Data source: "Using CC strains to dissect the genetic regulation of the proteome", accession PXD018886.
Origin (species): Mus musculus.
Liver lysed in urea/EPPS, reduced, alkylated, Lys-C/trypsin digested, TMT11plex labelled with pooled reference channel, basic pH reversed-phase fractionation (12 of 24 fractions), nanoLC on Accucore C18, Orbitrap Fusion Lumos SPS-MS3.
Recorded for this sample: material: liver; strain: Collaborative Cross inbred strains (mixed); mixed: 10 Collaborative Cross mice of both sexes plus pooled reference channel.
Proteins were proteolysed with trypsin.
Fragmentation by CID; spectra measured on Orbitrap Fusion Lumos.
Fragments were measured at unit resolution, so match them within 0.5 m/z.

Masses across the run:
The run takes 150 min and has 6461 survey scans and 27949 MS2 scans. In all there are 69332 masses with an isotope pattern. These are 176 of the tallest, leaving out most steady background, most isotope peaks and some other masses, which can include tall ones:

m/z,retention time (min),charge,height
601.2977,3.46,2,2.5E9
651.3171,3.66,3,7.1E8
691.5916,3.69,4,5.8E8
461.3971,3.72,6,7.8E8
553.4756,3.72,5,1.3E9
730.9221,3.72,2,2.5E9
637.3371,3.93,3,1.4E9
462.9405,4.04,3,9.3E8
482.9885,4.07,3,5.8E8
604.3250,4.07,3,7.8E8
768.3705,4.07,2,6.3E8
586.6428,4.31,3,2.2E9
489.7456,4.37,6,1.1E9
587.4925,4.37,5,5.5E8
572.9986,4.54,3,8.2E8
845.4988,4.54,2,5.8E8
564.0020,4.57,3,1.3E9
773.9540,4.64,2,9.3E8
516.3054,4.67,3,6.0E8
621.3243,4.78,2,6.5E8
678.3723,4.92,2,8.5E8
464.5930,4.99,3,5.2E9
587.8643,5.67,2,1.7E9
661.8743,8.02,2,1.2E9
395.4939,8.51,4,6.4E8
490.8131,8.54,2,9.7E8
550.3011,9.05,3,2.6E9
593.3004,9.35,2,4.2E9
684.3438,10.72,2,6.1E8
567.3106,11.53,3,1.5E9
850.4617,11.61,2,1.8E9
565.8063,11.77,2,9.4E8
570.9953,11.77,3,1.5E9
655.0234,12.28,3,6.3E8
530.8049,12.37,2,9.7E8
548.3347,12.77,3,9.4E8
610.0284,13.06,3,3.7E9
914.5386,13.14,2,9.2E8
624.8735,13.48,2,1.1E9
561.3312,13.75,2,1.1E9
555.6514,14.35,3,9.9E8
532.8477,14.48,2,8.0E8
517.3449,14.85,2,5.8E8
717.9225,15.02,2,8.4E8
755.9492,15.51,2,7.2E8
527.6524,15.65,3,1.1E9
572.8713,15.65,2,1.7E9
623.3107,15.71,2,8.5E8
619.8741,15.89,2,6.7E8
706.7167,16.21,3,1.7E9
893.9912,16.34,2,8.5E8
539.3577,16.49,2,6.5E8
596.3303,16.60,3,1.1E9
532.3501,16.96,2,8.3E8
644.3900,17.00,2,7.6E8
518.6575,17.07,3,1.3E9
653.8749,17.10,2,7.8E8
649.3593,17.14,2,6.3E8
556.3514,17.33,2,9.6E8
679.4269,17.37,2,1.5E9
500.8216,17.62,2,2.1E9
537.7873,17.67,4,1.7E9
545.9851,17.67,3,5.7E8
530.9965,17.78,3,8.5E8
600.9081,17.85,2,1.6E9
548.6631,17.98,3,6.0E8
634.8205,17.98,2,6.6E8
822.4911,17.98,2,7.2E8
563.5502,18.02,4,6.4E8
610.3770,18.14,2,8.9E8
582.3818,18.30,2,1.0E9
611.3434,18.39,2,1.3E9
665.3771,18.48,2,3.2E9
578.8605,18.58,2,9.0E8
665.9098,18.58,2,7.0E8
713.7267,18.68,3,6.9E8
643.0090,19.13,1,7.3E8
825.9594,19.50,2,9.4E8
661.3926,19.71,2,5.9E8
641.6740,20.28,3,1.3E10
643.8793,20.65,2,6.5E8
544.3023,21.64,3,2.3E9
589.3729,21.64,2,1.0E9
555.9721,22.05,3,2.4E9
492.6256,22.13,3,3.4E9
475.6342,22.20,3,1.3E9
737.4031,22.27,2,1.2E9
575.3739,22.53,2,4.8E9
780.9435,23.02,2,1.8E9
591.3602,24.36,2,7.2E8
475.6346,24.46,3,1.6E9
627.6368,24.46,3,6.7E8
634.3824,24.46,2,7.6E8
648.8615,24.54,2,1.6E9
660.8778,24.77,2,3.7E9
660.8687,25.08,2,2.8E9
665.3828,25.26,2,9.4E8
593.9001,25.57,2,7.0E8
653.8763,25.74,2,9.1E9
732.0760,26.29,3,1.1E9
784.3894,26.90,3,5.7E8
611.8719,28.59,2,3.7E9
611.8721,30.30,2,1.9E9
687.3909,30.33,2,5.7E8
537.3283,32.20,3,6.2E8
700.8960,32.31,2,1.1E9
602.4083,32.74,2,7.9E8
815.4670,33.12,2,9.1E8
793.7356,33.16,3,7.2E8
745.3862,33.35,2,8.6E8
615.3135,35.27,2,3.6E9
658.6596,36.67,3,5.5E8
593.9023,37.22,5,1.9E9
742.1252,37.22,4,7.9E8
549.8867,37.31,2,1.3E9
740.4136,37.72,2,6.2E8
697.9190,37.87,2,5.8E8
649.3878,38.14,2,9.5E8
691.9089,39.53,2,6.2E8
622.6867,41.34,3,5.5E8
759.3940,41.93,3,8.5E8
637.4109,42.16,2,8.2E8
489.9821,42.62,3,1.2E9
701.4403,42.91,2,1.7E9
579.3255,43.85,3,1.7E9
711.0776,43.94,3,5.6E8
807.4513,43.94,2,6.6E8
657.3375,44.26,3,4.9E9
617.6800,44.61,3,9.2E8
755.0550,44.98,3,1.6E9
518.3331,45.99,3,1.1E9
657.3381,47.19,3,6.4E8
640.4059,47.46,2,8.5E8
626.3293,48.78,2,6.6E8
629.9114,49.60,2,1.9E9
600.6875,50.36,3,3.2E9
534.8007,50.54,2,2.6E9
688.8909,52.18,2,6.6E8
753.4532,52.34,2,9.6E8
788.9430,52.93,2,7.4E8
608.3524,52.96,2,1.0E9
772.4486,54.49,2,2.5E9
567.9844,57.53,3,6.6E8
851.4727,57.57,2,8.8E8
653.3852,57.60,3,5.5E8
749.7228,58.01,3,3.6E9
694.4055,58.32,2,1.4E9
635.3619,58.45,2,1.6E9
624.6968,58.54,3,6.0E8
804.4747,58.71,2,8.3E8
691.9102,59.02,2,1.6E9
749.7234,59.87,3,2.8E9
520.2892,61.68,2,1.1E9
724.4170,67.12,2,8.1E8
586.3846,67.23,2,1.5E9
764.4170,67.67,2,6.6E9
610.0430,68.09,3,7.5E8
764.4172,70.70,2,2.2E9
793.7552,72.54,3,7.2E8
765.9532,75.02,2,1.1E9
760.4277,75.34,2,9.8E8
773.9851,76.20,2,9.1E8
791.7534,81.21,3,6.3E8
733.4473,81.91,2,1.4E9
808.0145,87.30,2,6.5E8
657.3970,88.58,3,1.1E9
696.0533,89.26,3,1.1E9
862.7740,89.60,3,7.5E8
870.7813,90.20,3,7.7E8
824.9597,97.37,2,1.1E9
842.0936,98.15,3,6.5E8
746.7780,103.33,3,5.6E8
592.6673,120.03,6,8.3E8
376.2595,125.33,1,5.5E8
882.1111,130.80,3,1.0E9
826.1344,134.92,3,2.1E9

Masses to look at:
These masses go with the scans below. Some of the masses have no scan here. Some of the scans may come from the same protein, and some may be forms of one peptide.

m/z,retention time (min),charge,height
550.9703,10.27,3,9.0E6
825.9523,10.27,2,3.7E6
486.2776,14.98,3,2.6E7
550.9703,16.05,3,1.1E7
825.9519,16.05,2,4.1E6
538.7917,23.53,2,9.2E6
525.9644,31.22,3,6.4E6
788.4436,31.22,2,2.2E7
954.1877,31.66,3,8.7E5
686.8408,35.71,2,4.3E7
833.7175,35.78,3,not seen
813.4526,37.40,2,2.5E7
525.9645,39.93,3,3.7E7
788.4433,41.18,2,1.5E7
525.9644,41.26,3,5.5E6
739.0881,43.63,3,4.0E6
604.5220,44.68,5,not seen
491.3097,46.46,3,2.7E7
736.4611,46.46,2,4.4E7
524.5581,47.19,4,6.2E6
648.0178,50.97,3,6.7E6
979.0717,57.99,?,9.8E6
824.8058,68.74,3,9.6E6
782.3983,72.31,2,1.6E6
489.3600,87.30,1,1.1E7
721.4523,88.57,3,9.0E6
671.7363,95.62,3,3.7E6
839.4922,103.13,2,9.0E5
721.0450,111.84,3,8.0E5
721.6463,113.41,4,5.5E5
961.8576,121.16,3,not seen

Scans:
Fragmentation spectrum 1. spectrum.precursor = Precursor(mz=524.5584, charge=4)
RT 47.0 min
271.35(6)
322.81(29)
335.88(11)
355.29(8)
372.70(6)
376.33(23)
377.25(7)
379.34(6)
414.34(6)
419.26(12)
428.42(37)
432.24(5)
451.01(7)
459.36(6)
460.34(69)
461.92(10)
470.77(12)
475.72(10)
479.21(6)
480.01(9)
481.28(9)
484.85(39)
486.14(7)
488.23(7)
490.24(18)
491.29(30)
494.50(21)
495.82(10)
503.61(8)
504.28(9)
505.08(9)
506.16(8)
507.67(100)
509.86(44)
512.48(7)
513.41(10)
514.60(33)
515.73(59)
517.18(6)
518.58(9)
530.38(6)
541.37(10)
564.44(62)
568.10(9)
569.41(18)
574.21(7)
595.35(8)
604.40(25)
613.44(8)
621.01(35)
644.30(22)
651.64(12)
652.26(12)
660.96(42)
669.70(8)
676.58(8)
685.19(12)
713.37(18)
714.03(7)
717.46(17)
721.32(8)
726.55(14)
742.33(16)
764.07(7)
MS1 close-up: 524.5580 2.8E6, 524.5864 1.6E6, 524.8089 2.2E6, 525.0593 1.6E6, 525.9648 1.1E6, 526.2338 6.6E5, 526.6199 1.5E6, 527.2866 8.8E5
Peak identities: 376.33 [y1], 644.30 [y3], 564.44 [y8^2], 621.01 [y9^2], 685.19 [y10^2], 713.37 [y11^2], 764.07 [y12^2], 509.86 [y12^3], 432.24 [b2], 569.41 [b3], 335.88 [b4^2], 428.42 [b6^2], 484.85 [b7^2], 613.44 [b10^2], 726.55 [b12^2], 660.96 [b11-H2O^2], 507.67 [y7^2 or y2], 541.37 [b8^2 or a3], 377.25 [y1 13C]
Proposed sequence: (tmt)-TTHTGQILGSLIHMK(tmt) - 99%
Source protein: Carboxylic ester hydrolase (Ces2h, F6Z9B9)

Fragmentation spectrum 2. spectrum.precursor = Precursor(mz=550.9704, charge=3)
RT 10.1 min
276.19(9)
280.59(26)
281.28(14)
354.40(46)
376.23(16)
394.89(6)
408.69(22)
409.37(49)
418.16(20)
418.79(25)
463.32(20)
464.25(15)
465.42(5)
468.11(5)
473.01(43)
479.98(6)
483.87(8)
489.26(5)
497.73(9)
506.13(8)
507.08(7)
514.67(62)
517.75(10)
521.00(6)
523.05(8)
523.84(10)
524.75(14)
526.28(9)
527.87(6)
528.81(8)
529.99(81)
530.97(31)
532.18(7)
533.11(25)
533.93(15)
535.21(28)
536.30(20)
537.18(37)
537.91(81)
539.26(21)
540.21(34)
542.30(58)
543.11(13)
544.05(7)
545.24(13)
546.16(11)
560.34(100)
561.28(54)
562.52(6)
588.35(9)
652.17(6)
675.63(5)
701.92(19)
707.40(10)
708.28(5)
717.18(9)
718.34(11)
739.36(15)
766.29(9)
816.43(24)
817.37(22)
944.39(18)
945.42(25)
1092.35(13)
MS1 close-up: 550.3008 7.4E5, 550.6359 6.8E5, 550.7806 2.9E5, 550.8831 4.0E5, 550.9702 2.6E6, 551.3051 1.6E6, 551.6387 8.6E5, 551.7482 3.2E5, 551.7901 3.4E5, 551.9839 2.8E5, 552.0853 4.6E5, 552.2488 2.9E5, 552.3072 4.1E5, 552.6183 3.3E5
Peak identities: 376.23 [y1], 463.32 [y2], 560.34 [y3], 707.40 [y4], 354.40 [y4^2], 418.16 [y5^2], 468.11 [y6^2], 717.18 [b4], 816.43 [b5], 408.69 [b5^2], 944.39 [b6], 473.01 [b6^2], 537.18 [b7-H2O^2], 545.24 [parent-H2O^3], 708.28 [y4 13C]
Proposed sequence: (tmt)-MLQDVQM(ox)PSK(tmt) - 99%
Source protein: Dipeptidyl peptidase 4 (Dpp4, P28843)

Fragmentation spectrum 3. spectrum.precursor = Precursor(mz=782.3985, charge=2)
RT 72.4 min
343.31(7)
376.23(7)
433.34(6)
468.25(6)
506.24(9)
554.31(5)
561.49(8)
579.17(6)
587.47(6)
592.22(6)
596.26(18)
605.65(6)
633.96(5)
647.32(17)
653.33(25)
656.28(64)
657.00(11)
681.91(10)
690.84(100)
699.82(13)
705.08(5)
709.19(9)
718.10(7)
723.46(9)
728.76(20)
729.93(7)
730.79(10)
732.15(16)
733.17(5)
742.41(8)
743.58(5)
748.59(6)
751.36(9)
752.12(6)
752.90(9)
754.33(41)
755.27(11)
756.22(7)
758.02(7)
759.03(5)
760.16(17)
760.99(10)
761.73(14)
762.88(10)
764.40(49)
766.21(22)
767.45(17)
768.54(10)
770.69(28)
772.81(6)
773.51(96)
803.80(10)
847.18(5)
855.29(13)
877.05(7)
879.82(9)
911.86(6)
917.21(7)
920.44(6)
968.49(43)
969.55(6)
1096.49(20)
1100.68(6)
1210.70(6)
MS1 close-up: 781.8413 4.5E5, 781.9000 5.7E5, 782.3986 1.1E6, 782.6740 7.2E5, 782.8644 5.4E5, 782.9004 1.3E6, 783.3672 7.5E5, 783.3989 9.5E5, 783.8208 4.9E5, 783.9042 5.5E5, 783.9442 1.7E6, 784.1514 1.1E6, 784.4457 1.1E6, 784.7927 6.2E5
Peak identities: 468.25 [y4], 596.26 [y5], 709.19 [y6], 742.41 [b4], 855.29 [b5], 968.49 [b6], 1096.49 [b7], 1210.70 [b8], 773.51 [parent-H2O^2], 743.58 [b4 13C], 969.55 [b6 13C]
Proposed sequence: (tmt)-AYDYLIQNTSF - 99%
Source protein: Tripeptidyl-peptidase 2 (Tpp2, Q64514)

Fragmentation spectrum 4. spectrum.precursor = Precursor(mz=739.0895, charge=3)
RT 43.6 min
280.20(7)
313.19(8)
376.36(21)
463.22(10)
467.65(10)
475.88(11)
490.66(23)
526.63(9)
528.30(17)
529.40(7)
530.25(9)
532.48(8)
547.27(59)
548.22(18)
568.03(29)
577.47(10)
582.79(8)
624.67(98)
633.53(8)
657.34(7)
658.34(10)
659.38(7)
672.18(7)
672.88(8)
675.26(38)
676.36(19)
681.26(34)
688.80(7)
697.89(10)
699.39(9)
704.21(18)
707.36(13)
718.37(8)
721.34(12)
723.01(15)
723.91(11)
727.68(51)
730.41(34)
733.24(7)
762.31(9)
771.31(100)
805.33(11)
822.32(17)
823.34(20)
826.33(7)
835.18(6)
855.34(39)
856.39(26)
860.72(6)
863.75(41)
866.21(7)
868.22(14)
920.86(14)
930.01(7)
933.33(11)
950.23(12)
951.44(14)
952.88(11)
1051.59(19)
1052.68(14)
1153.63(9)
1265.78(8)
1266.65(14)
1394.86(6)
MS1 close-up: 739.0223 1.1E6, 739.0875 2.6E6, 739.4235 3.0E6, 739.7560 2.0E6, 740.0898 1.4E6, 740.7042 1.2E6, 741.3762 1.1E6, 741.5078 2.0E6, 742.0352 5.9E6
Peak identities: 376.36 [y1], 547.27 [y3], 675.26 [y4], 822.32 [y5], 950.23 [y6], 475.88 [y6^2], 532.48 [y7^2], 582.79 [y8^2], 681.26 [y10^2], 528.30 [b3], 855.34 [b6], 1051.59 [b8], 526.63 [b8^2], 1265.78 [b10], 633.53 [b10^2], 697.89 [b11^2], 771.31 [b12^2], 835.18 [b13^2], 863.75 [b14^2], 920.86 [b15^2], 530.25 [y3-NH3], 657.34 [y4-H2O], 658.34 [y4-NH3], 805.33 [y5-NH3], 568.03 [b9-H2O^2], 624.67 [b10-H2O^2], 733.24 [parent-H2O^3], 529.40 [b3 13C], 548.22 [y3 13C], 676.36 [y4 13C], 856.39 [b6 13C], 1052.68 [b8 13C]
Proposed sequence: (tmt)-VAQPETPVTLQFQGNK(tmt) - 99%
Source protein: E1A-binding protein p400 (Ep400, Q8CHI8)

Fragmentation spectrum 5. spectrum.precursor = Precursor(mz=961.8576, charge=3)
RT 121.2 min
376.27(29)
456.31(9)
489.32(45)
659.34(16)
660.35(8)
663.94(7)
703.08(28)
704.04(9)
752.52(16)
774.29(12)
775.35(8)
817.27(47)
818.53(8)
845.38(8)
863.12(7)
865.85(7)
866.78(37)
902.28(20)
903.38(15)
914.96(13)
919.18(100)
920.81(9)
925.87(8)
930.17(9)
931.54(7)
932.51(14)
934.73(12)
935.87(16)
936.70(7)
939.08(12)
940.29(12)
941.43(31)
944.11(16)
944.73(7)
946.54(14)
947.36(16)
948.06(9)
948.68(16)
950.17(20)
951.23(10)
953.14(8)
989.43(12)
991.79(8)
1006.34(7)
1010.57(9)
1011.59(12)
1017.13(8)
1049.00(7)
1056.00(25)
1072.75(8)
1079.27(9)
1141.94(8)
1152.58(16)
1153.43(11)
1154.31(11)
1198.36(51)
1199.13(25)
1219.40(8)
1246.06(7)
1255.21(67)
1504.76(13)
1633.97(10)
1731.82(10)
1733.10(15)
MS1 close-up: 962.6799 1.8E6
Peak identities: 376.27 [y1], 489.32 [y2], 659.34 [y4], 774.29 [y5], 845.38 [y6], 989.43 [y8], 1152.58 [y9], 950.17 [y16^2], 456.31 [b2], 703.08 [b11^2], 752.52 [b12^2], 817.27 [b13^2], 1731.82 [b14], 866.78 [b14^2], 948.06 [b15^2], 991.79 [b16^2], 1056.00 [b18^2], 1141.94 [b20^2], 1198.36 [b21^2], 939.08 [b15-H2O^2], 941.43 [y16-H2O^2 or y16-NH3^2], 660.35 [y4 13C], 1153.43 [y9 13C]
Proposed sequence: (tmt)-IITMLPSSM(ox)NAVEVYSGAN(deam)GILK(tmt) - 60% or (tmt)-IITM(ox)LPSSMNAVEVYSGAN(deam)GILK(tmt) - 35%
The peaks do not settle the modification site.
Source protein: 3-hydroxyisobutyrate dehydrogenase, mitochondrial (Hibadh, Q99L13)

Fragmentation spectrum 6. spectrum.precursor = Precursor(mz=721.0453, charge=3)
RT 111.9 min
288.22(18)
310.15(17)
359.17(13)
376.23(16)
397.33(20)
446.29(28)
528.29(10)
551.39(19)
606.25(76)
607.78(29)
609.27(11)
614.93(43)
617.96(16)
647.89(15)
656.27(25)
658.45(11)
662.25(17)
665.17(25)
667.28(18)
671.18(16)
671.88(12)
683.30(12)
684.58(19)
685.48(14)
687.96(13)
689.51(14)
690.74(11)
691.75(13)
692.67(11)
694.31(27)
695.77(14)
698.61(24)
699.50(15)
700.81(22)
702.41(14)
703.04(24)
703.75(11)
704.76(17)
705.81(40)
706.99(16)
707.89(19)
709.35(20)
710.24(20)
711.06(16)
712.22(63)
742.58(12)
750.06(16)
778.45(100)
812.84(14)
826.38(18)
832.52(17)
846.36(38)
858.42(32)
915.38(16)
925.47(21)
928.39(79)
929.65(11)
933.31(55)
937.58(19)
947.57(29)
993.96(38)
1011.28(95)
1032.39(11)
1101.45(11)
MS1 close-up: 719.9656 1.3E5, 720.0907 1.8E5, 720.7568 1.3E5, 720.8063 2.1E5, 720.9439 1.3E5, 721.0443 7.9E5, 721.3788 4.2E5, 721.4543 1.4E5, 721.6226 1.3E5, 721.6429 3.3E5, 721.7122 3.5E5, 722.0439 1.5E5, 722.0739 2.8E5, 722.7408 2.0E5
Peak identities: 288.22 [y2], 359.17 [y3], 446.29 [y4], 606.25 [y5], 832.52 [y7], 947.57 [y8], 614.93 [y11^2], 658.45 [y12^2], 846.36 [b5], 933.31 [b6], 1101.45 [b8], 551.39 [b8^2], 607.78 [b9^2], 778.45 [b12^2], 858.42 [b13^2], 937.58 [b15^2], 993.96 [b16^2], 915.38 [b6-H2O], 928.39 [b15-H2O^2]
Proposed sequence: (tmt)-QVEEMSPALDLLC(cam)SAIR - 99%
Source protein: Spatacsin (Spg11, Q3UHA3)

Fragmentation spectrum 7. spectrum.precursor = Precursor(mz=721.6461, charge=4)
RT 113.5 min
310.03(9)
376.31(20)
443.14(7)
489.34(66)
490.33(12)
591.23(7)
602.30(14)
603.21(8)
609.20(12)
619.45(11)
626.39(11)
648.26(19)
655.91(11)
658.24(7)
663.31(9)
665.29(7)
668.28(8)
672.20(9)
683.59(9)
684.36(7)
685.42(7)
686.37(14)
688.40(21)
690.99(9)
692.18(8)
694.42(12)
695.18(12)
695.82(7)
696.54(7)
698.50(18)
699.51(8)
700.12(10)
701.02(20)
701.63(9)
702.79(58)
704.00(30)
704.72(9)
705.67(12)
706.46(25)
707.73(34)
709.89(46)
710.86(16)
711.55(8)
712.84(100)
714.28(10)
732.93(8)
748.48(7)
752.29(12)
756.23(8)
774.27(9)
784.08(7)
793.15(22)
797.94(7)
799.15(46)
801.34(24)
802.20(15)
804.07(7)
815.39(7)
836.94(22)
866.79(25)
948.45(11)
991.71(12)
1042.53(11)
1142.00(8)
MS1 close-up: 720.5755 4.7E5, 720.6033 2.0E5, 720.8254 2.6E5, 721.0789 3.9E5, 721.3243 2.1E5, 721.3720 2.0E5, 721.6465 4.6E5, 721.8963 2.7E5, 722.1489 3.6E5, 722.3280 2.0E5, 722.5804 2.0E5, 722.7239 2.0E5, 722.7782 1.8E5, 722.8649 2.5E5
Peak identities: 376.31 [y1], 489.34 [y2], 602.30 [y3], 626.39 [y10^2], 690.99 [y11^2], 688.40 [b4], 801.34 [b5], 702.79 [b11^2], 752.29 [b12^2], 866.79 [b14^2], 948.45 [b15^2], 991.71 [b16^2], 1142.00 [b20^2], 490.33 [y2 13C], 802.20 [b5 13C]
Proposed sequence: (tmt)-IITMLPSSM(ox)NAVEVYSGAN(deam)GILK(tmt) - 75% or other - 25%
Source protein: 3-hydroxyisobutyrate dehydrogenase, mitochondrial (Hibadh, Q99L13), if the peptide is right

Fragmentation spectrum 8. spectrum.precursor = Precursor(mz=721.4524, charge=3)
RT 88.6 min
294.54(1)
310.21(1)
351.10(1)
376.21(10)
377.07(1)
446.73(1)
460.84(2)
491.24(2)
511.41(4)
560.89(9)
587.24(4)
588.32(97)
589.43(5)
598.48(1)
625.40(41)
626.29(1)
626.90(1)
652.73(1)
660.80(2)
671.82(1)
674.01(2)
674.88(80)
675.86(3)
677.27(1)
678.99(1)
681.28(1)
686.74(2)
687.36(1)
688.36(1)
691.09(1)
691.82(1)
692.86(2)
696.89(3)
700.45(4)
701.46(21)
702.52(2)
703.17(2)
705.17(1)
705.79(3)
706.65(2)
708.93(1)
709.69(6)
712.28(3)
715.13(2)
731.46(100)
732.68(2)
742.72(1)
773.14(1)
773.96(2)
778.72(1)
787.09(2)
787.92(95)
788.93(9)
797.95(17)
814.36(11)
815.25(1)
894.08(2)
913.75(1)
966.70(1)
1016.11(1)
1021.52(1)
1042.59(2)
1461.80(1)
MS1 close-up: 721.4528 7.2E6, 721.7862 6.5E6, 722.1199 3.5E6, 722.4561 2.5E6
Peak identities: 376.21 [y1], 588.32 [y3], 701.46 [y4], 814.36 [y5], 587.24 [b1], 511.41 [b5^2], 560.89 [b6^2], 625.40 [b7^2], 674.88 [b8^2], 731.46 [b9^2], 787.92 [b10^2], 894.08 [b12^2], 377.07 [y1 13C], 589.43 [y3 13C], 702.52 [y4 13C], 815.25 [y5 13C]
Proposed sequence: (tmt)-K(tmt)VSFTVEVLLPDK(tmt) - 99%
Source protein: SEC14-like protein 2 (Sec14l2, Q99J08)

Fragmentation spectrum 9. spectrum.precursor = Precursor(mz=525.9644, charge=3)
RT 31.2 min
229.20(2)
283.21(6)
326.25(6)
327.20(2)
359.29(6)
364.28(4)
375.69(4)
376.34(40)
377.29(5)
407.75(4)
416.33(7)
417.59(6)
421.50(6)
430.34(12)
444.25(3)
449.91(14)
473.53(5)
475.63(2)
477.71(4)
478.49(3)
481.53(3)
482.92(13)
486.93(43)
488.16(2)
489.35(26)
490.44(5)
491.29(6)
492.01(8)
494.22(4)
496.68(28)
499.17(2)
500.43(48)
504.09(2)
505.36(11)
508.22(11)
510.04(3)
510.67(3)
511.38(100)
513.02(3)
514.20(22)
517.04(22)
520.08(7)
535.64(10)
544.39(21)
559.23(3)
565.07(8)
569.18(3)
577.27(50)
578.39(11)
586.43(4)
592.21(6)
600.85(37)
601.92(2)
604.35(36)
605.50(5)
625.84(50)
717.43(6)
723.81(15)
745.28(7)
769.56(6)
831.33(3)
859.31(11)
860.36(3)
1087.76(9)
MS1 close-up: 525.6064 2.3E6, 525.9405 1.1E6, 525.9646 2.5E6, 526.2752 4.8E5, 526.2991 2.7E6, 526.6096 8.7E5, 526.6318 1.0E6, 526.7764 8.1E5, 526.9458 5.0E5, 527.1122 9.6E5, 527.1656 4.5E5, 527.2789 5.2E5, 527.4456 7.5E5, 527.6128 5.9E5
Peak identities: 376.34 [y1], 604.35 [y3], 717.43 [y4], 407.75 [y5^2], 1087.76 [y7], 859.31 [b6], 430.34 [b6^2], 486.93 [b7^2], 600.85 [b9^2], 586.43 [y3-H2O], 489.35 [y2 or b3], 535.64 [y7-H2O^2 or b8-H2O^2], 544.39 [y7^2 or b8^2], 377.29 [y1 13C], 605.50 [y3 13C], 860.36 [b6 13C]
Proposed sequence: (tmt)-DSGWSPLDIK(tmt) - 85% or (tmt)-MFYSTLDLK(tmt) - 10%
Another sequence also explains some of the peaks.
Source protein: RIKEN cDNA 2900026A02 gene (2900026A02Rik, A0A1B0GR85)

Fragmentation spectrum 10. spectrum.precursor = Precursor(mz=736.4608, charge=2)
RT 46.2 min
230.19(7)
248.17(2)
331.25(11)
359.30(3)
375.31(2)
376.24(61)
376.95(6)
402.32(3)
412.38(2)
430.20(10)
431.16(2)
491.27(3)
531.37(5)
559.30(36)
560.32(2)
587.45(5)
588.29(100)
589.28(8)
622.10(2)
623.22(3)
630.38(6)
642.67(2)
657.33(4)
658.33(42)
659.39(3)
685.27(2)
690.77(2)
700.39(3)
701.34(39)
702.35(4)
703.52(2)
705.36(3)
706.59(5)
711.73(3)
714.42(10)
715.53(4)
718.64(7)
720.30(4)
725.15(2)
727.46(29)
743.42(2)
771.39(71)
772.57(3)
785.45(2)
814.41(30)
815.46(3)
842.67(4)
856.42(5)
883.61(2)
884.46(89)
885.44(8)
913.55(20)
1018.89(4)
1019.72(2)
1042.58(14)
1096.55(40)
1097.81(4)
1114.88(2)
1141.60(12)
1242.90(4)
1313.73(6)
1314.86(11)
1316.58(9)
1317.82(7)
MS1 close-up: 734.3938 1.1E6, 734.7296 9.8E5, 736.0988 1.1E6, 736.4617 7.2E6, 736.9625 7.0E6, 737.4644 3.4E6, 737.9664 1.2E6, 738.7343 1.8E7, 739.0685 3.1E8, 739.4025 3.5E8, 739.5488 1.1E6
Against scan 8, the neutral mass is about 690.43 Da lighter. Recurring here: scan 8's y1, y3, y4 and y5.
Peak identities: 376.24 [y1], 491.27 [y2], 588.29 [y3], 701.34 [y4], 814.41 [y5], 913.55 [y6], 1042.58 [y7], 1141.60 [y8], 331.25 [b1], 430.20 [b2], 559.30 [b3], 658.33 [b4], 771.39 [b5], 884.46 [b6], 1096.55 [b8], 402.32 [a2], 531.37 [a3], 630.38 [a4], 743.42 [a5], 727.46 [parent-H2O^2], 431.16 [b2 13C], 560.32 [b3 13C], 589.28 [y3 13C], 659.39 [b4 13C], 702.35 [y4 13C], 772.57 [b5 13C], 815.46 [y5 13C], 885.44 [b6 13C]
Proposed sequence: (tmt)-TVEVLLPDK(tmt) - 99%
Source protein: SEC14-like protein 2 (Sec14l2, Q99J08)

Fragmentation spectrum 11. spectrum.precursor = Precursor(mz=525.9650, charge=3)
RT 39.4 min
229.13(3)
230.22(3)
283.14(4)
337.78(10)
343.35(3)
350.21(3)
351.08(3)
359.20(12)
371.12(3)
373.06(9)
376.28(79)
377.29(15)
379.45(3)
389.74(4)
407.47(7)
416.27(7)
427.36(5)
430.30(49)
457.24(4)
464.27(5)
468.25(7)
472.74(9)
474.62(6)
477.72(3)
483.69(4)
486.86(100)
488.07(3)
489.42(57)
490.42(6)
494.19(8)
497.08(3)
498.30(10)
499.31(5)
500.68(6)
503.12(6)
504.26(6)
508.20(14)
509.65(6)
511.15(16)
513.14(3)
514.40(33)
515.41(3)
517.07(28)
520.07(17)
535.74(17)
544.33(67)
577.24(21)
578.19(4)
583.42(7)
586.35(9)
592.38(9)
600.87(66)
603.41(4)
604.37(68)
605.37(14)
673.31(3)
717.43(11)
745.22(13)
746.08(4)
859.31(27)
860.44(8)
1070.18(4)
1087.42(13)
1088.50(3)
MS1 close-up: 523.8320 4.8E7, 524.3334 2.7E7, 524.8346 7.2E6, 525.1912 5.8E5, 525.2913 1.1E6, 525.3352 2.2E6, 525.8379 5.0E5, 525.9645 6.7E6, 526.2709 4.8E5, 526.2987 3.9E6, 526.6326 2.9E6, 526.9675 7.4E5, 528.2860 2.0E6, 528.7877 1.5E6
Peak identities: 376.28 [y1], 489.42 [y2], 604.37 [y3], 717.43 [y4], 508.20 [b2], 859.31 [b5], 430.30 [b5^2], 486.86 [b6^2], 1087.42 [b7], 544.33 [b7^2], 600.87 [b8^2], 586.35 [y3-H2O], 477.72 [b6-H2O^2], 359.20 [y4^2 or y1-NH3], 535.74 [b7-H2O^2 or b7-NH3^2], 520.07 [parent-H2O^3], 377.29 [y1 13C], 490.42 [y2 13C], 605.37 [y3 13C], 860.44 [b5 13C], 1088.50 [b7 13C]
Proposed sequence: (tmt)-MFYSTLDLK(tmt) - 70% or other - 30%

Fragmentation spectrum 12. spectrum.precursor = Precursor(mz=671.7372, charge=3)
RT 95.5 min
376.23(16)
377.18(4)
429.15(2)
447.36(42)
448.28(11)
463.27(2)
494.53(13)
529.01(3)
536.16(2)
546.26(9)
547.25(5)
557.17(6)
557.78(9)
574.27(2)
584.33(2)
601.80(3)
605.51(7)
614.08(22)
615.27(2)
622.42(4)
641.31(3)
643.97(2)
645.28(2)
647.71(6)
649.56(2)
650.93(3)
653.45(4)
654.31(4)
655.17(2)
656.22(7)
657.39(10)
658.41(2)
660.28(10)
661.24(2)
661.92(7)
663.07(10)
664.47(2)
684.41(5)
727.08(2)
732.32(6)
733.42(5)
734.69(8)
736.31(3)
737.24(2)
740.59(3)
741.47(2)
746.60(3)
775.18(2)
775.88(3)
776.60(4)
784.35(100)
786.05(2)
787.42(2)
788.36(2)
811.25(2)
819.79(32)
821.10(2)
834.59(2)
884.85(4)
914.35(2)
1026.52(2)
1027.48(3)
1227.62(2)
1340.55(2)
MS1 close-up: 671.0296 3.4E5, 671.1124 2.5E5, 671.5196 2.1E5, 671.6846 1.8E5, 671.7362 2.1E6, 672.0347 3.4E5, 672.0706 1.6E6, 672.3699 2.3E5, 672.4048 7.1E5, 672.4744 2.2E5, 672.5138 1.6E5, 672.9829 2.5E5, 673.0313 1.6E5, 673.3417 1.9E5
Peak identities: 376.23 [y1], 447.36 [y2], 641.31 [y10^2], 732.32 [b5], 557.78 [b9^2], 614.08 [b10^2], 734.69 [b12^2], 784.35 [b13^2], 819.79 [b14^2], 657.39 [y4-NH3], 546.26 [y3 or a3], 377.18 [y1 13C], 448.28 [y2 13C], 658.41 [y4-NH3 13C]
Proposed sequence: (tmt)-AC(cam)ISAPINGLLQVAK(tmt) - 99%
Source protein: Adhesion G protein-coupled receptor F5 (Adgrf5, G5E8Q8)

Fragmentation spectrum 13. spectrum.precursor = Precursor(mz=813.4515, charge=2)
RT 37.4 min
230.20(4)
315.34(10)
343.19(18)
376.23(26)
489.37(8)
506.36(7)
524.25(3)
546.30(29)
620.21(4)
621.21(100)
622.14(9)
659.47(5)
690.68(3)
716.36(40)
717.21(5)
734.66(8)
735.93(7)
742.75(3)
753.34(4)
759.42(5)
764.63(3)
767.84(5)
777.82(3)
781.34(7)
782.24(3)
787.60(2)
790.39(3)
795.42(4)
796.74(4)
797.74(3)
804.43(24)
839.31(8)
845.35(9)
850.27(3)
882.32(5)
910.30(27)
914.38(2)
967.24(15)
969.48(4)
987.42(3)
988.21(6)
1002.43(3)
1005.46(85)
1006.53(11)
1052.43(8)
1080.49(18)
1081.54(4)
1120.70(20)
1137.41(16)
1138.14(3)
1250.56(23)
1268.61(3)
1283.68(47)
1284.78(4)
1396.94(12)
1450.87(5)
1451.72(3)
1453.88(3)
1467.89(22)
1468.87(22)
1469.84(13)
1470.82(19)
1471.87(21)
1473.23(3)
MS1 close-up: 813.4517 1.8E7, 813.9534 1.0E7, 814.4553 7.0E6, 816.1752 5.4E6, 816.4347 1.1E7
Peak identities: 376.23 [y1], 489.37 [y2], 546.30 [y3], 659.47 [y4], 716.36 [y5], 845.35 [y6], 1005.46 [y7], 1120.70 [y8], 1283.68 [y9], 343.19 [b1], 506.36 [b2], 621.21 [b3], 781.34 [b4], 910.30 [b5], 967.24 [b6], 1080.49 [b7], 1137.41 [b8], 1250.56 [b9], 987.42 [y7-H2O], 315.34 [a1], 753.34 [a4], 882.32 [a5], 1052.43 [a7], 804.43 [parent-H2O^2], 622.14 [b3 13C], 717.21 [y5 13C], 782.24 [b4 13C], 1006.53 [y7 13C], 1081.54 [b7 13C], 1284.78 [y9 13C]
Proposed sequence: (tmt)-IYDC(cam)EGLGLK(tmt) - 99%
Source protein: SEC14-like protein 2 (Sec14l2, Q99J08)

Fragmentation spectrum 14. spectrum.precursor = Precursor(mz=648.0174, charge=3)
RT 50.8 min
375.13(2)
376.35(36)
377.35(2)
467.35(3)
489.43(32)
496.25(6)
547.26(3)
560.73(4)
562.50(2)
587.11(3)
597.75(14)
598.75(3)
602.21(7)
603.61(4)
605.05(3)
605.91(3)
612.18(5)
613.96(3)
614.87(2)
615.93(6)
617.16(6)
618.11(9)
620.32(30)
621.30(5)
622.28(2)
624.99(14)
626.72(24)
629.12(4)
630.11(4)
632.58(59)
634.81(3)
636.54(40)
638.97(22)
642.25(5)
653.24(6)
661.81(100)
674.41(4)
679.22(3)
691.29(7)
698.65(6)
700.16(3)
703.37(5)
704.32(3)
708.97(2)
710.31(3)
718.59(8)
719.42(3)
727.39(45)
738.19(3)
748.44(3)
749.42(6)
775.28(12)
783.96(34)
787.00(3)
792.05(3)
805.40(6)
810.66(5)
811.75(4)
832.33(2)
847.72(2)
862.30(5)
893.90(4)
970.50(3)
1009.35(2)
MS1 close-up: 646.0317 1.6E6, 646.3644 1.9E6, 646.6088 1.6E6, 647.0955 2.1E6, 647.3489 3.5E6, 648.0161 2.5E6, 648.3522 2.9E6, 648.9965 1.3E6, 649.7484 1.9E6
Peak identities: 376.35 [y1], 489.43 [y2], 620.32 [y3], 691.29 [y4], 805.40 [y5], 775.28 [b5], 862.30 [b6], 1009.35 [b7], 626.72 [b9^2], 661.81 [b10^2], 727.39 [b11^2], 783.96 [b12^2], 377.35 [y1 13C], 621.30 [y3 13C]
Proposed sequence: (tmt)-DLSETSFQNAMLK(tmt) - 99%
Source protein: E3 ubiquitin-protein ligase listerin (Ltn1, Q6A009)

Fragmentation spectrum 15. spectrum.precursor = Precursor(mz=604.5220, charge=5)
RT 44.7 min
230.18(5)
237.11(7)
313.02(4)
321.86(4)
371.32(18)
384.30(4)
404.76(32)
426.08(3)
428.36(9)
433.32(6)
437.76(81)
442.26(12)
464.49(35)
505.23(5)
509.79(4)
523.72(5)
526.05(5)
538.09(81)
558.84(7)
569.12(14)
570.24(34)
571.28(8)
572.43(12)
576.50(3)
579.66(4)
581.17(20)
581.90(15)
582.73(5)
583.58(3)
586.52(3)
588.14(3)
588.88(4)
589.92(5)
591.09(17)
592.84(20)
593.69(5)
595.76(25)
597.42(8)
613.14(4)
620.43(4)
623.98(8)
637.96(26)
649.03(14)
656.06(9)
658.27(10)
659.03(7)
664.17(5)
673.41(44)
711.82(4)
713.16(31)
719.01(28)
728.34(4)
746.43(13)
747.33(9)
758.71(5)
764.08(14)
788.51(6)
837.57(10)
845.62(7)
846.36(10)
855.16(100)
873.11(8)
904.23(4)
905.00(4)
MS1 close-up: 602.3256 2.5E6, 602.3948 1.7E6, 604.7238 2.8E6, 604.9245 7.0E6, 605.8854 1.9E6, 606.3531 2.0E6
Peak identities: 570.24 [y5], 464.49 [y6^2], 538.09 [y7^2], 656.06 [y9^2], 764.08 [y11^2], 837.57 [y12^2], 873.11 [y13^2], 713.16 [y16^3], 572.43 [b3], 746.43 [b5], 442.26 [b6^2], 581.17 [b8^2], 637.96 [b9^2], 673.41 [b10^2], 855.16 [b13^2], 571.28 [y5 13C]
Proposed sequence: (tmt)-VNESSHYDLAFTDVHFK(tmt)PGQIR - 99%
Source protein: Tripeptidyl-peptidase 2 (Tpp2, Q64514)

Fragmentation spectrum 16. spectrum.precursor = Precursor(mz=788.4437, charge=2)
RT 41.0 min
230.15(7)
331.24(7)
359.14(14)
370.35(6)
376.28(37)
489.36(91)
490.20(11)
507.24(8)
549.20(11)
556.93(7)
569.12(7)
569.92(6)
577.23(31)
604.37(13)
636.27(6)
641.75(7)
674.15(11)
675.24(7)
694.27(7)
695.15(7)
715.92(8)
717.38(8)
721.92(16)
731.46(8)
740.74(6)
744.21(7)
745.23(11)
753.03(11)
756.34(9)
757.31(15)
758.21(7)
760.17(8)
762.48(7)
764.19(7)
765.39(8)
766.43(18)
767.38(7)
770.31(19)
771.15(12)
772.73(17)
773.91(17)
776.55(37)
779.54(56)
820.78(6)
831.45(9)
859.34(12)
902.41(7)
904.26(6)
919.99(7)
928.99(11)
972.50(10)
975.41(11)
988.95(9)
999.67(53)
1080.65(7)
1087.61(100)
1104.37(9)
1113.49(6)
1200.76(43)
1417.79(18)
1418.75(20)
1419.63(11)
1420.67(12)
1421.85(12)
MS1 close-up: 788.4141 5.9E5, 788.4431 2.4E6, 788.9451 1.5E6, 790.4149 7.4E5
Same neutral mass as scan 9, at another charge, but 10 min later. The peaks in common include that scan's b6, y1, y3, y4 and y7.
Peak identities: 376.28 [y1], 489.36 [y2], 604.37 [y3], 717.38 [y4], 1087.61 [y7], 762.48 [b5], 859.34 [b6], 972.50 [b7], 1200.76 [b9], 359.14 [y1-NH3], 744.21 [b5-H2O], 831.45 [a6], 779.54 [parent-H2O^2], 490.20 [y2 13C]
Proposed sequence: (tmt)-DSGWSPLDIK(tmt) - 95%
Source protein: RIKEN cDNA 2900026A02 gene (2900026A02Rik, A0A1B0GR85)

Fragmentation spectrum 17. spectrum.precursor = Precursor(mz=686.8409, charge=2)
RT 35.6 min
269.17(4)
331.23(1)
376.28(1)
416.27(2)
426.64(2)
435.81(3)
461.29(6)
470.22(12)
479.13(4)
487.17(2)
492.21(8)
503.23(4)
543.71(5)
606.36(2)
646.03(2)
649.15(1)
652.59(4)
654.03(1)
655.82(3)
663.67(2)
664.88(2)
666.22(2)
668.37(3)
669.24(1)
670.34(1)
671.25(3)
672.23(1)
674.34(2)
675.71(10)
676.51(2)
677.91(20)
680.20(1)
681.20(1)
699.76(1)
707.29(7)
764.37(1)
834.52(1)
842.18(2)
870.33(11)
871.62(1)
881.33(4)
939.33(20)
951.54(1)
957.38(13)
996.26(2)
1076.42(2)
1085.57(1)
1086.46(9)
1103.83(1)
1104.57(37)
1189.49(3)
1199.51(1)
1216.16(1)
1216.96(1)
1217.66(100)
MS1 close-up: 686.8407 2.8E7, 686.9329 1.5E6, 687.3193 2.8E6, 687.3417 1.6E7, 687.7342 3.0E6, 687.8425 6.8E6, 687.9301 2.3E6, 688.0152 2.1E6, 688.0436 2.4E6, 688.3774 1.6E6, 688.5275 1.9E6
Peak identities: 269.17 [y2], 416.27 [y3], 503.23 [y4], 666.22 [y5], 881.33 [y7], 492.21 [b2], 707.29 [b4], 870.33 [b5], 957.38 [b6], 1104.57 [b7], 1217.66 [b8], 939.33 [b6-H2O], 1086.46 [b7-H2O], 1189.49 [a8], 677.91 [parent-H2O^2]
Proposed sequence: (tmt)-FDNTYSFIH - 99%
Source protein: SEC14-like protein 2 (Sec14l2, Q99J08)

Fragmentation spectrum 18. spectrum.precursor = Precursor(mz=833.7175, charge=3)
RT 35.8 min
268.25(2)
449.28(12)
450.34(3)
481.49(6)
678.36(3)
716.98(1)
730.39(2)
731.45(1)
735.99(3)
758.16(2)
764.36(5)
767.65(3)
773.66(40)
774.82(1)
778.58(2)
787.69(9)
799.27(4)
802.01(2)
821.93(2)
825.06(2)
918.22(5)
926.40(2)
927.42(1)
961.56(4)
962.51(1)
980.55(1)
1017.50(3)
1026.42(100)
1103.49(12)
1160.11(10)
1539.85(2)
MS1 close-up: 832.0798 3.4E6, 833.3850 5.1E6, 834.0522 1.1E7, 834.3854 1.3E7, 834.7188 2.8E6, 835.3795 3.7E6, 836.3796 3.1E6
Peak identities: 449.28 [y4], 926.40 [y8], 481.49 [b6^2], 787.69 [b12^2], 918.22 [b14^2], 1026.42 [b16^2], 1103.49 [b18^2], 773.66 [b19^3], 450.34 [y4 13C], 927.42 [y8 13C]
Proposed sequence: (tmt)-YNSHMVPEDGTLTC(cam)SEPGIY - 90%
Source protein: SEC14-like protein 2 (Sec14l2, Q99J08)

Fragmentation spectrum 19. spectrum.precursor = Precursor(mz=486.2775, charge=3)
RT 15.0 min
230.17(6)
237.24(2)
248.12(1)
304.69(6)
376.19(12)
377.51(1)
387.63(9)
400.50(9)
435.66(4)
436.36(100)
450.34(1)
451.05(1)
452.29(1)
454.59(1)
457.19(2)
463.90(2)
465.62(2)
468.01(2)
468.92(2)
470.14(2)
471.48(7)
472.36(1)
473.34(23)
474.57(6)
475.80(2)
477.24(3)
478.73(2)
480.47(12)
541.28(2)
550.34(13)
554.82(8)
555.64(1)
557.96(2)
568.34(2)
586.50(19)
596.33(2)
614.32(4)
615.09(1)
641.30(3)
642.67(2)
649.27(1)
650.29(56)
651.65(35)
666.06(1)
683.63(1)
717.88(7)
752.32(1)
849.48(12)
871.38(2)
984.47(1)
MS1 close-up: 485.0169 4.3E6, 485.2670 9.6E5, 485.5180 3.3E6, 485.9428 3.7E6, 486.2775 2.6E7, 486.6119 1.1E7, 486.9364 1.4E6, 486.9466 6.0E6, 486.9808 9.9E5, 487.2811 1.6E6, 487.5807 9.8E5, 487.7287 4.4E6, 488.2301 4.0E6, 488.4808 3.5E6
Peak identities: 376.19 [y1], 473.34 [y2], 237.24 [y2^2], 586.50 [y3], 557.96 [y8^2], 871.38 [b6], 436.36 [b6^2], 568.34 [y3-H2O], 480.47 [parent-H2O^3]
Proposed sequence: (tmt)-INYGGDIPK(tmt) plus a sodium ion in place of a proton (+21.982 Da), site not determined - 90%
Source protein: SEC14-like protein 2 (Sec14l2, Q99J08)

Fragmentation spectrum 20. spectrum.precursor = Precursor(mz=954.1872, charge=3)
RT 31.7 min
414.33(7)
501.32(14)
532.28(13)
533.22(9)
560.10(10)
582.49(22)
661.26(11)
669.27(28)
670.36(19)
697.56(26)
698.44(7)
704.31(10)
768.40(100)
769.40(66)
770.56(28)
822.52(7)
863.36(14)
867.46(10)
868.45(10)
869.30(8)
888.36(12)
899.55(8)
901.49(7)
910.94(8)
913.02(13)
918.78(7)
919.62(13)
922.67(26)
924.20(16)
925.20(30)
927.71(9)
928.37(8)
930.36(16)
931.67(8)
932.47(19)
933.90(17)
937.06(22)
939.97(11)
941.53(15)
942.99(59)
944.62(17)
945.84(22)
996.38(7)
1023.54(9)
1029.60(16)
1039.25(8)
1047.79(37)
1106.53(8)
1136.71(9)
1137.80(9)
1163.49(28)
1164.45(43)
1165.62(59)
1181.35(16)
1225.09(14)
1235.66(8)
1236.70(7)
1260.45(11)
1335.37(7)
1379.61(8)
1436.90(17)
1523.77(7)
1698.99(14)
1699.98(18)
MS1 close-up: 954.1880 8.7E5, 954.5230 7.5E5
Peak identities: 532.28 [y4], 669.27 [y5], 867.46 [y7], 1163.49 [y10], 582.49 [y10^2], 863.36 [y17^2], 919.62 [y18^2], 414.33 [b2], 501.32 [b3], 697.56 [b5], 922.67 [b8], 1023.54 [b9], 1136.71 [b10], 933.90 [b19^2], 1165.62 [b23^2], 704.31 [b13-H2O^2], 768.40 [y6 or b6], 698.44 [b5 13C]
Proposed sequence: (tmt)-LASPVAPGTLTTSGGSAPAQVVHTQQR - 90%
Source protein: E1A-binding protein p400 (Ep400, Q8CHI8)

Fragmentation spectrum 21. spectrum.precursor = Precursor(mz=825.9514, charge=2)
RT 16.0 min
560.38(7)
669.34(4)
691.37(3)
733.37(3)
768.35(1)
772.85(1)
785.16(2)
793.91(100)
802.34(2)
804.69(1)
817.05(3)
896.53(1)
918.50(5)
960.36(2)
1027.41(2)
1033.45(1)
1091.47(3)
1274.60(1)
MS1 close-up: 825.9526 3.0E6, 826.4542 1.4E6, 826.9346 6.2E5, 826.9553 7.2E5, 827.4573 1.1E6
Peak identities: 560.38 [y3], 691.37 [y4], 918.50 [y6], 733.37 [b4], 1091.47 [b7], 802.34 [y5-NH3], 817.05 [parent-H2O^2]
Proposed sequence: (tmt)-M(ox)LQDVQMPSK(tmt) - 99%
Source protein: Dipeptidyl peptidase 4 (Dpp4, P28843)

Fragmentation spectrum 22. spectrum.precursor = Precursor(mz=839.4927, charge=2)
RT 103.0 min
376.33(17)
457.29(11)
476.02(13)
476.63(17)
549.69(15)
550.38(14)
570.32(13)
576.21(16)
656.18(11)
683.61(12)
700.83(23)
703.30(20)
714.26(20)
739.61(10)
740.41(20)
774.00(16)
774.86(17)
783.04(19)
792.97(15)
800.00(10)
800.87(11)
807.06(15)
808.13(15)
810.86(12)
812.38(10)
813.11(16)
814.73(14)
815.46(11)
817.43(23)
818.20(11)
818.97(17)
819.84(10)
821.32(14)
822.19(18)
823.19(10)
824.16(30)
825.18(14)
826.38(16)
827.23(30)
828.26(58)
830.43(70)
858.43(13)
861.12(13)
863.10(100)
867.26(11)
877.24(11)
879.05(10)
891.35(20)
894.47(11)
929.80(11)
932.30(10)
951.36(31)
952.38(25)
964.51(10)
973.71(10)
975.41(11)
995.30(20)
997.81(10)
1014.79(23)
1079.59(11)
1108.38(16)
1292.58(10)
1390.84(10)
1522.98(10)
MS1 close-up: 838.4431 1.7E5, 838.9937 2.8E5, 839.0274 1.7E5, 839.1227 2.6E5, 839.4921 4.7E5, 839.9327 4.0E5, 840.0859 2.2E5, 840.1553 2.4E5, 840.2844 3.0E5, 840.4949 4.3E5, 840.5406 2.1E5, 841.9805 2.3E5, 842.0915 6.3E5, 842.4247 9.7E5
Peak identities: 894.47 [y7], 1292.58 [y11], 457.29 [b3], 570.32 [b4], 683.61 [b5], 1390.84 [b11], 830.43 [parent-H2O^2]
Proposed sequence: (tmt)-GVAILTSYINELR - 90%
Source protein: Spatacsin (Spg11, Q3UHA3)

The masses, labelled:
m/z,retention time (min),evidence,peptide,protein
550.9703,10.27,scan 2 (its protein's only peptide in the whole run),(tmt)-MLQDVQM(ox)PSK(tmt),Dpp4 (rests on one peptide)
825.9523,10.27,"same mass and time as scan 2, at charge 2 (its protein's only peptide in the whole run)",(tmt)-MLQDVQM(ox)PSK(tmt),Dpp4 (rests on one peptide)
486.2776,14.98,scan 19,(tmt)-INYGGDIPK(tmt) with a sodium ion in place of a proton (+21.982 Da) (unlocalised),Sec14l2
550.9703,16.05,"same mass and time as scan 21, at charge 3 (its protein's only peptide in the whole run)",(tmt)-M(ox)LQDVQMPSK(tmt),Dpp4 (rests on one peptide)
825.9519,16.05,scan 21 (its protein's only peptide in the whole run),(tmt)-M(ox)LQDVQMPSK(tmt),Dpp4 (rests on one peptide)
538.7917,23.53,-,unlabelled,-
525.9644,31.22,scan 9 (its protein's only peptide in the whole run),(tmt)-DSGWSPLDIK(tmt),RIKEN cDNA 2900026A02 gene (A0A1B0GR85) (rests on one peptide)
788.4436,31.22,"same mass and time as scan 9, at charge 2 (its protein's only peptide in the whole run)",(tmt)-DSGWSPLDIK(tmt),RIKEN cDNA 2900026A02 gene (A0A1B0GR85) (rests on one peptide)
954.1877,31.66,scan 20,(tmt)-LASPVAPGTLTTSGGSAPAQVVHTQQR,Ep400
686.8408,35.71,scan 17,(tmt)-FDNTYSFIH,Sec14l2
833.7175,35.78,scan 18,(tmt)-YNSHMVPEDGTLTC(cam)SEPGIY,Sec14l2
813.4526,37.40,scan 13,(tmt)-IYDC(cam)EGLGLK(tmt),Sec14l2
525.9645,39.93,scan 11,(tmt)-MFYSTLDLK(tmt) (uncertain),-
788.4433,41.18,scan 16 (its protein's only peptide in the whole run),(tmt)-DSGWSPLDIK(tmt),RIKEN cDNA 2900026A02 gene (A0A1B0GR85) (rests on one peptide)
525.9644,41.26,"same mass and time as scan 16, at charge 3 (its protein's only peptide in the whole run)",(tmt)-DSGWSPLDIK(tmt),RIKEN cDNA 2900026A02 gene (A0A1B0GR85) (rests on one peptide)
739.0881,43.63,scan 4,(tmt)-VAQPETPVTLQFQGNK(tmt),Ep400
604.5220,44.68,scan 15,(tmt)-VNESSHYDLAFTDVHFK(tmt)PGQIR,Tpp2
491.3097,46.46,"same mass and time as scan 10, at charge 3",(tmt)-TVEVLLPDK(tmt),Sec14l2
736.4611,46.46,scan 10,(tmt)-TVEVLLPDK(tmt),Sec14l2
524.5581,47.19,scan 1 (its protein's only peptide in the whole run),(tmt)-TTHTGQILGSLIHMK(tmt),Ces2h (rests on one peptide)
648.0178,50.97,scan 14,(tmt)-DLSETSFQNAMLK(tmt),Ltn1
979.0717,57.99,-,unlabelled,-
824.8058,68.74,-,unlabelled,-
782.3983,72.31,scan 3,(tmt)-AYDYLIQNTSF,Tpp2
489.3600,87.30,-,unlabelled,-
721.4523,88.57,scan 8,(tmt)-K(tmt)VSFTVEVLLPDK(tmt),Sec14l2
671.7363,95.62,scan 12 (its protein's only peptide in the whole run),(tmt)-AC(cam)ISAPINGLLQVAK(tmt),Adgrf5 (rests on one peptide)
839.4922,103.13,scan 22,(tmt)-GVAILTSYINELR,Spg11
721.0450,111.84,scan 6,(tmt)-QVEEMSPALDLLC(cam)SAIR,Spg11
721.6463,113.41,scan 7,(tmt)-IITMLPSSM(ox)NAVEVYSGAN(deam)GILK(tmt) (uncertain),"Hibadh, if the peptide is right"
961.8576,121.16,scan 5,(tmt)-IITMLPSSM(ox)NAVEVYSGAN(deam)GILK(tmt) (site uncertain),Hibadh

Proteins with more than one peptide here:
- Scans 3 and 15: 2 peptides of Tripeptidyl-peptidase 2 (Tpp2, Q64514). These scans cover residues 507-517 and 639-660 of its 1262 residues.
- Scans 4 and 20: 2 peptides of E1A-binding protein p400 (Ep400, Q8CHI8). These scans cover residues 1537-1552 and 2584-2610 of its 3072 residues.
- Scans 6 and 22: 2 peptides of Spatacsin (Spg11, Q3UHA3). These scans cover residues 572-588 and 632-644 of its 2430 residues.
- Scans 8, 10, 13, 17, 18 and 19: 6 peptides of SEC14-like protein 2 (Sec14l2, Q99J08). These scans cover residues 152-161, 258-266, 342-361, 365-373 and 376-388 of its 403 residues.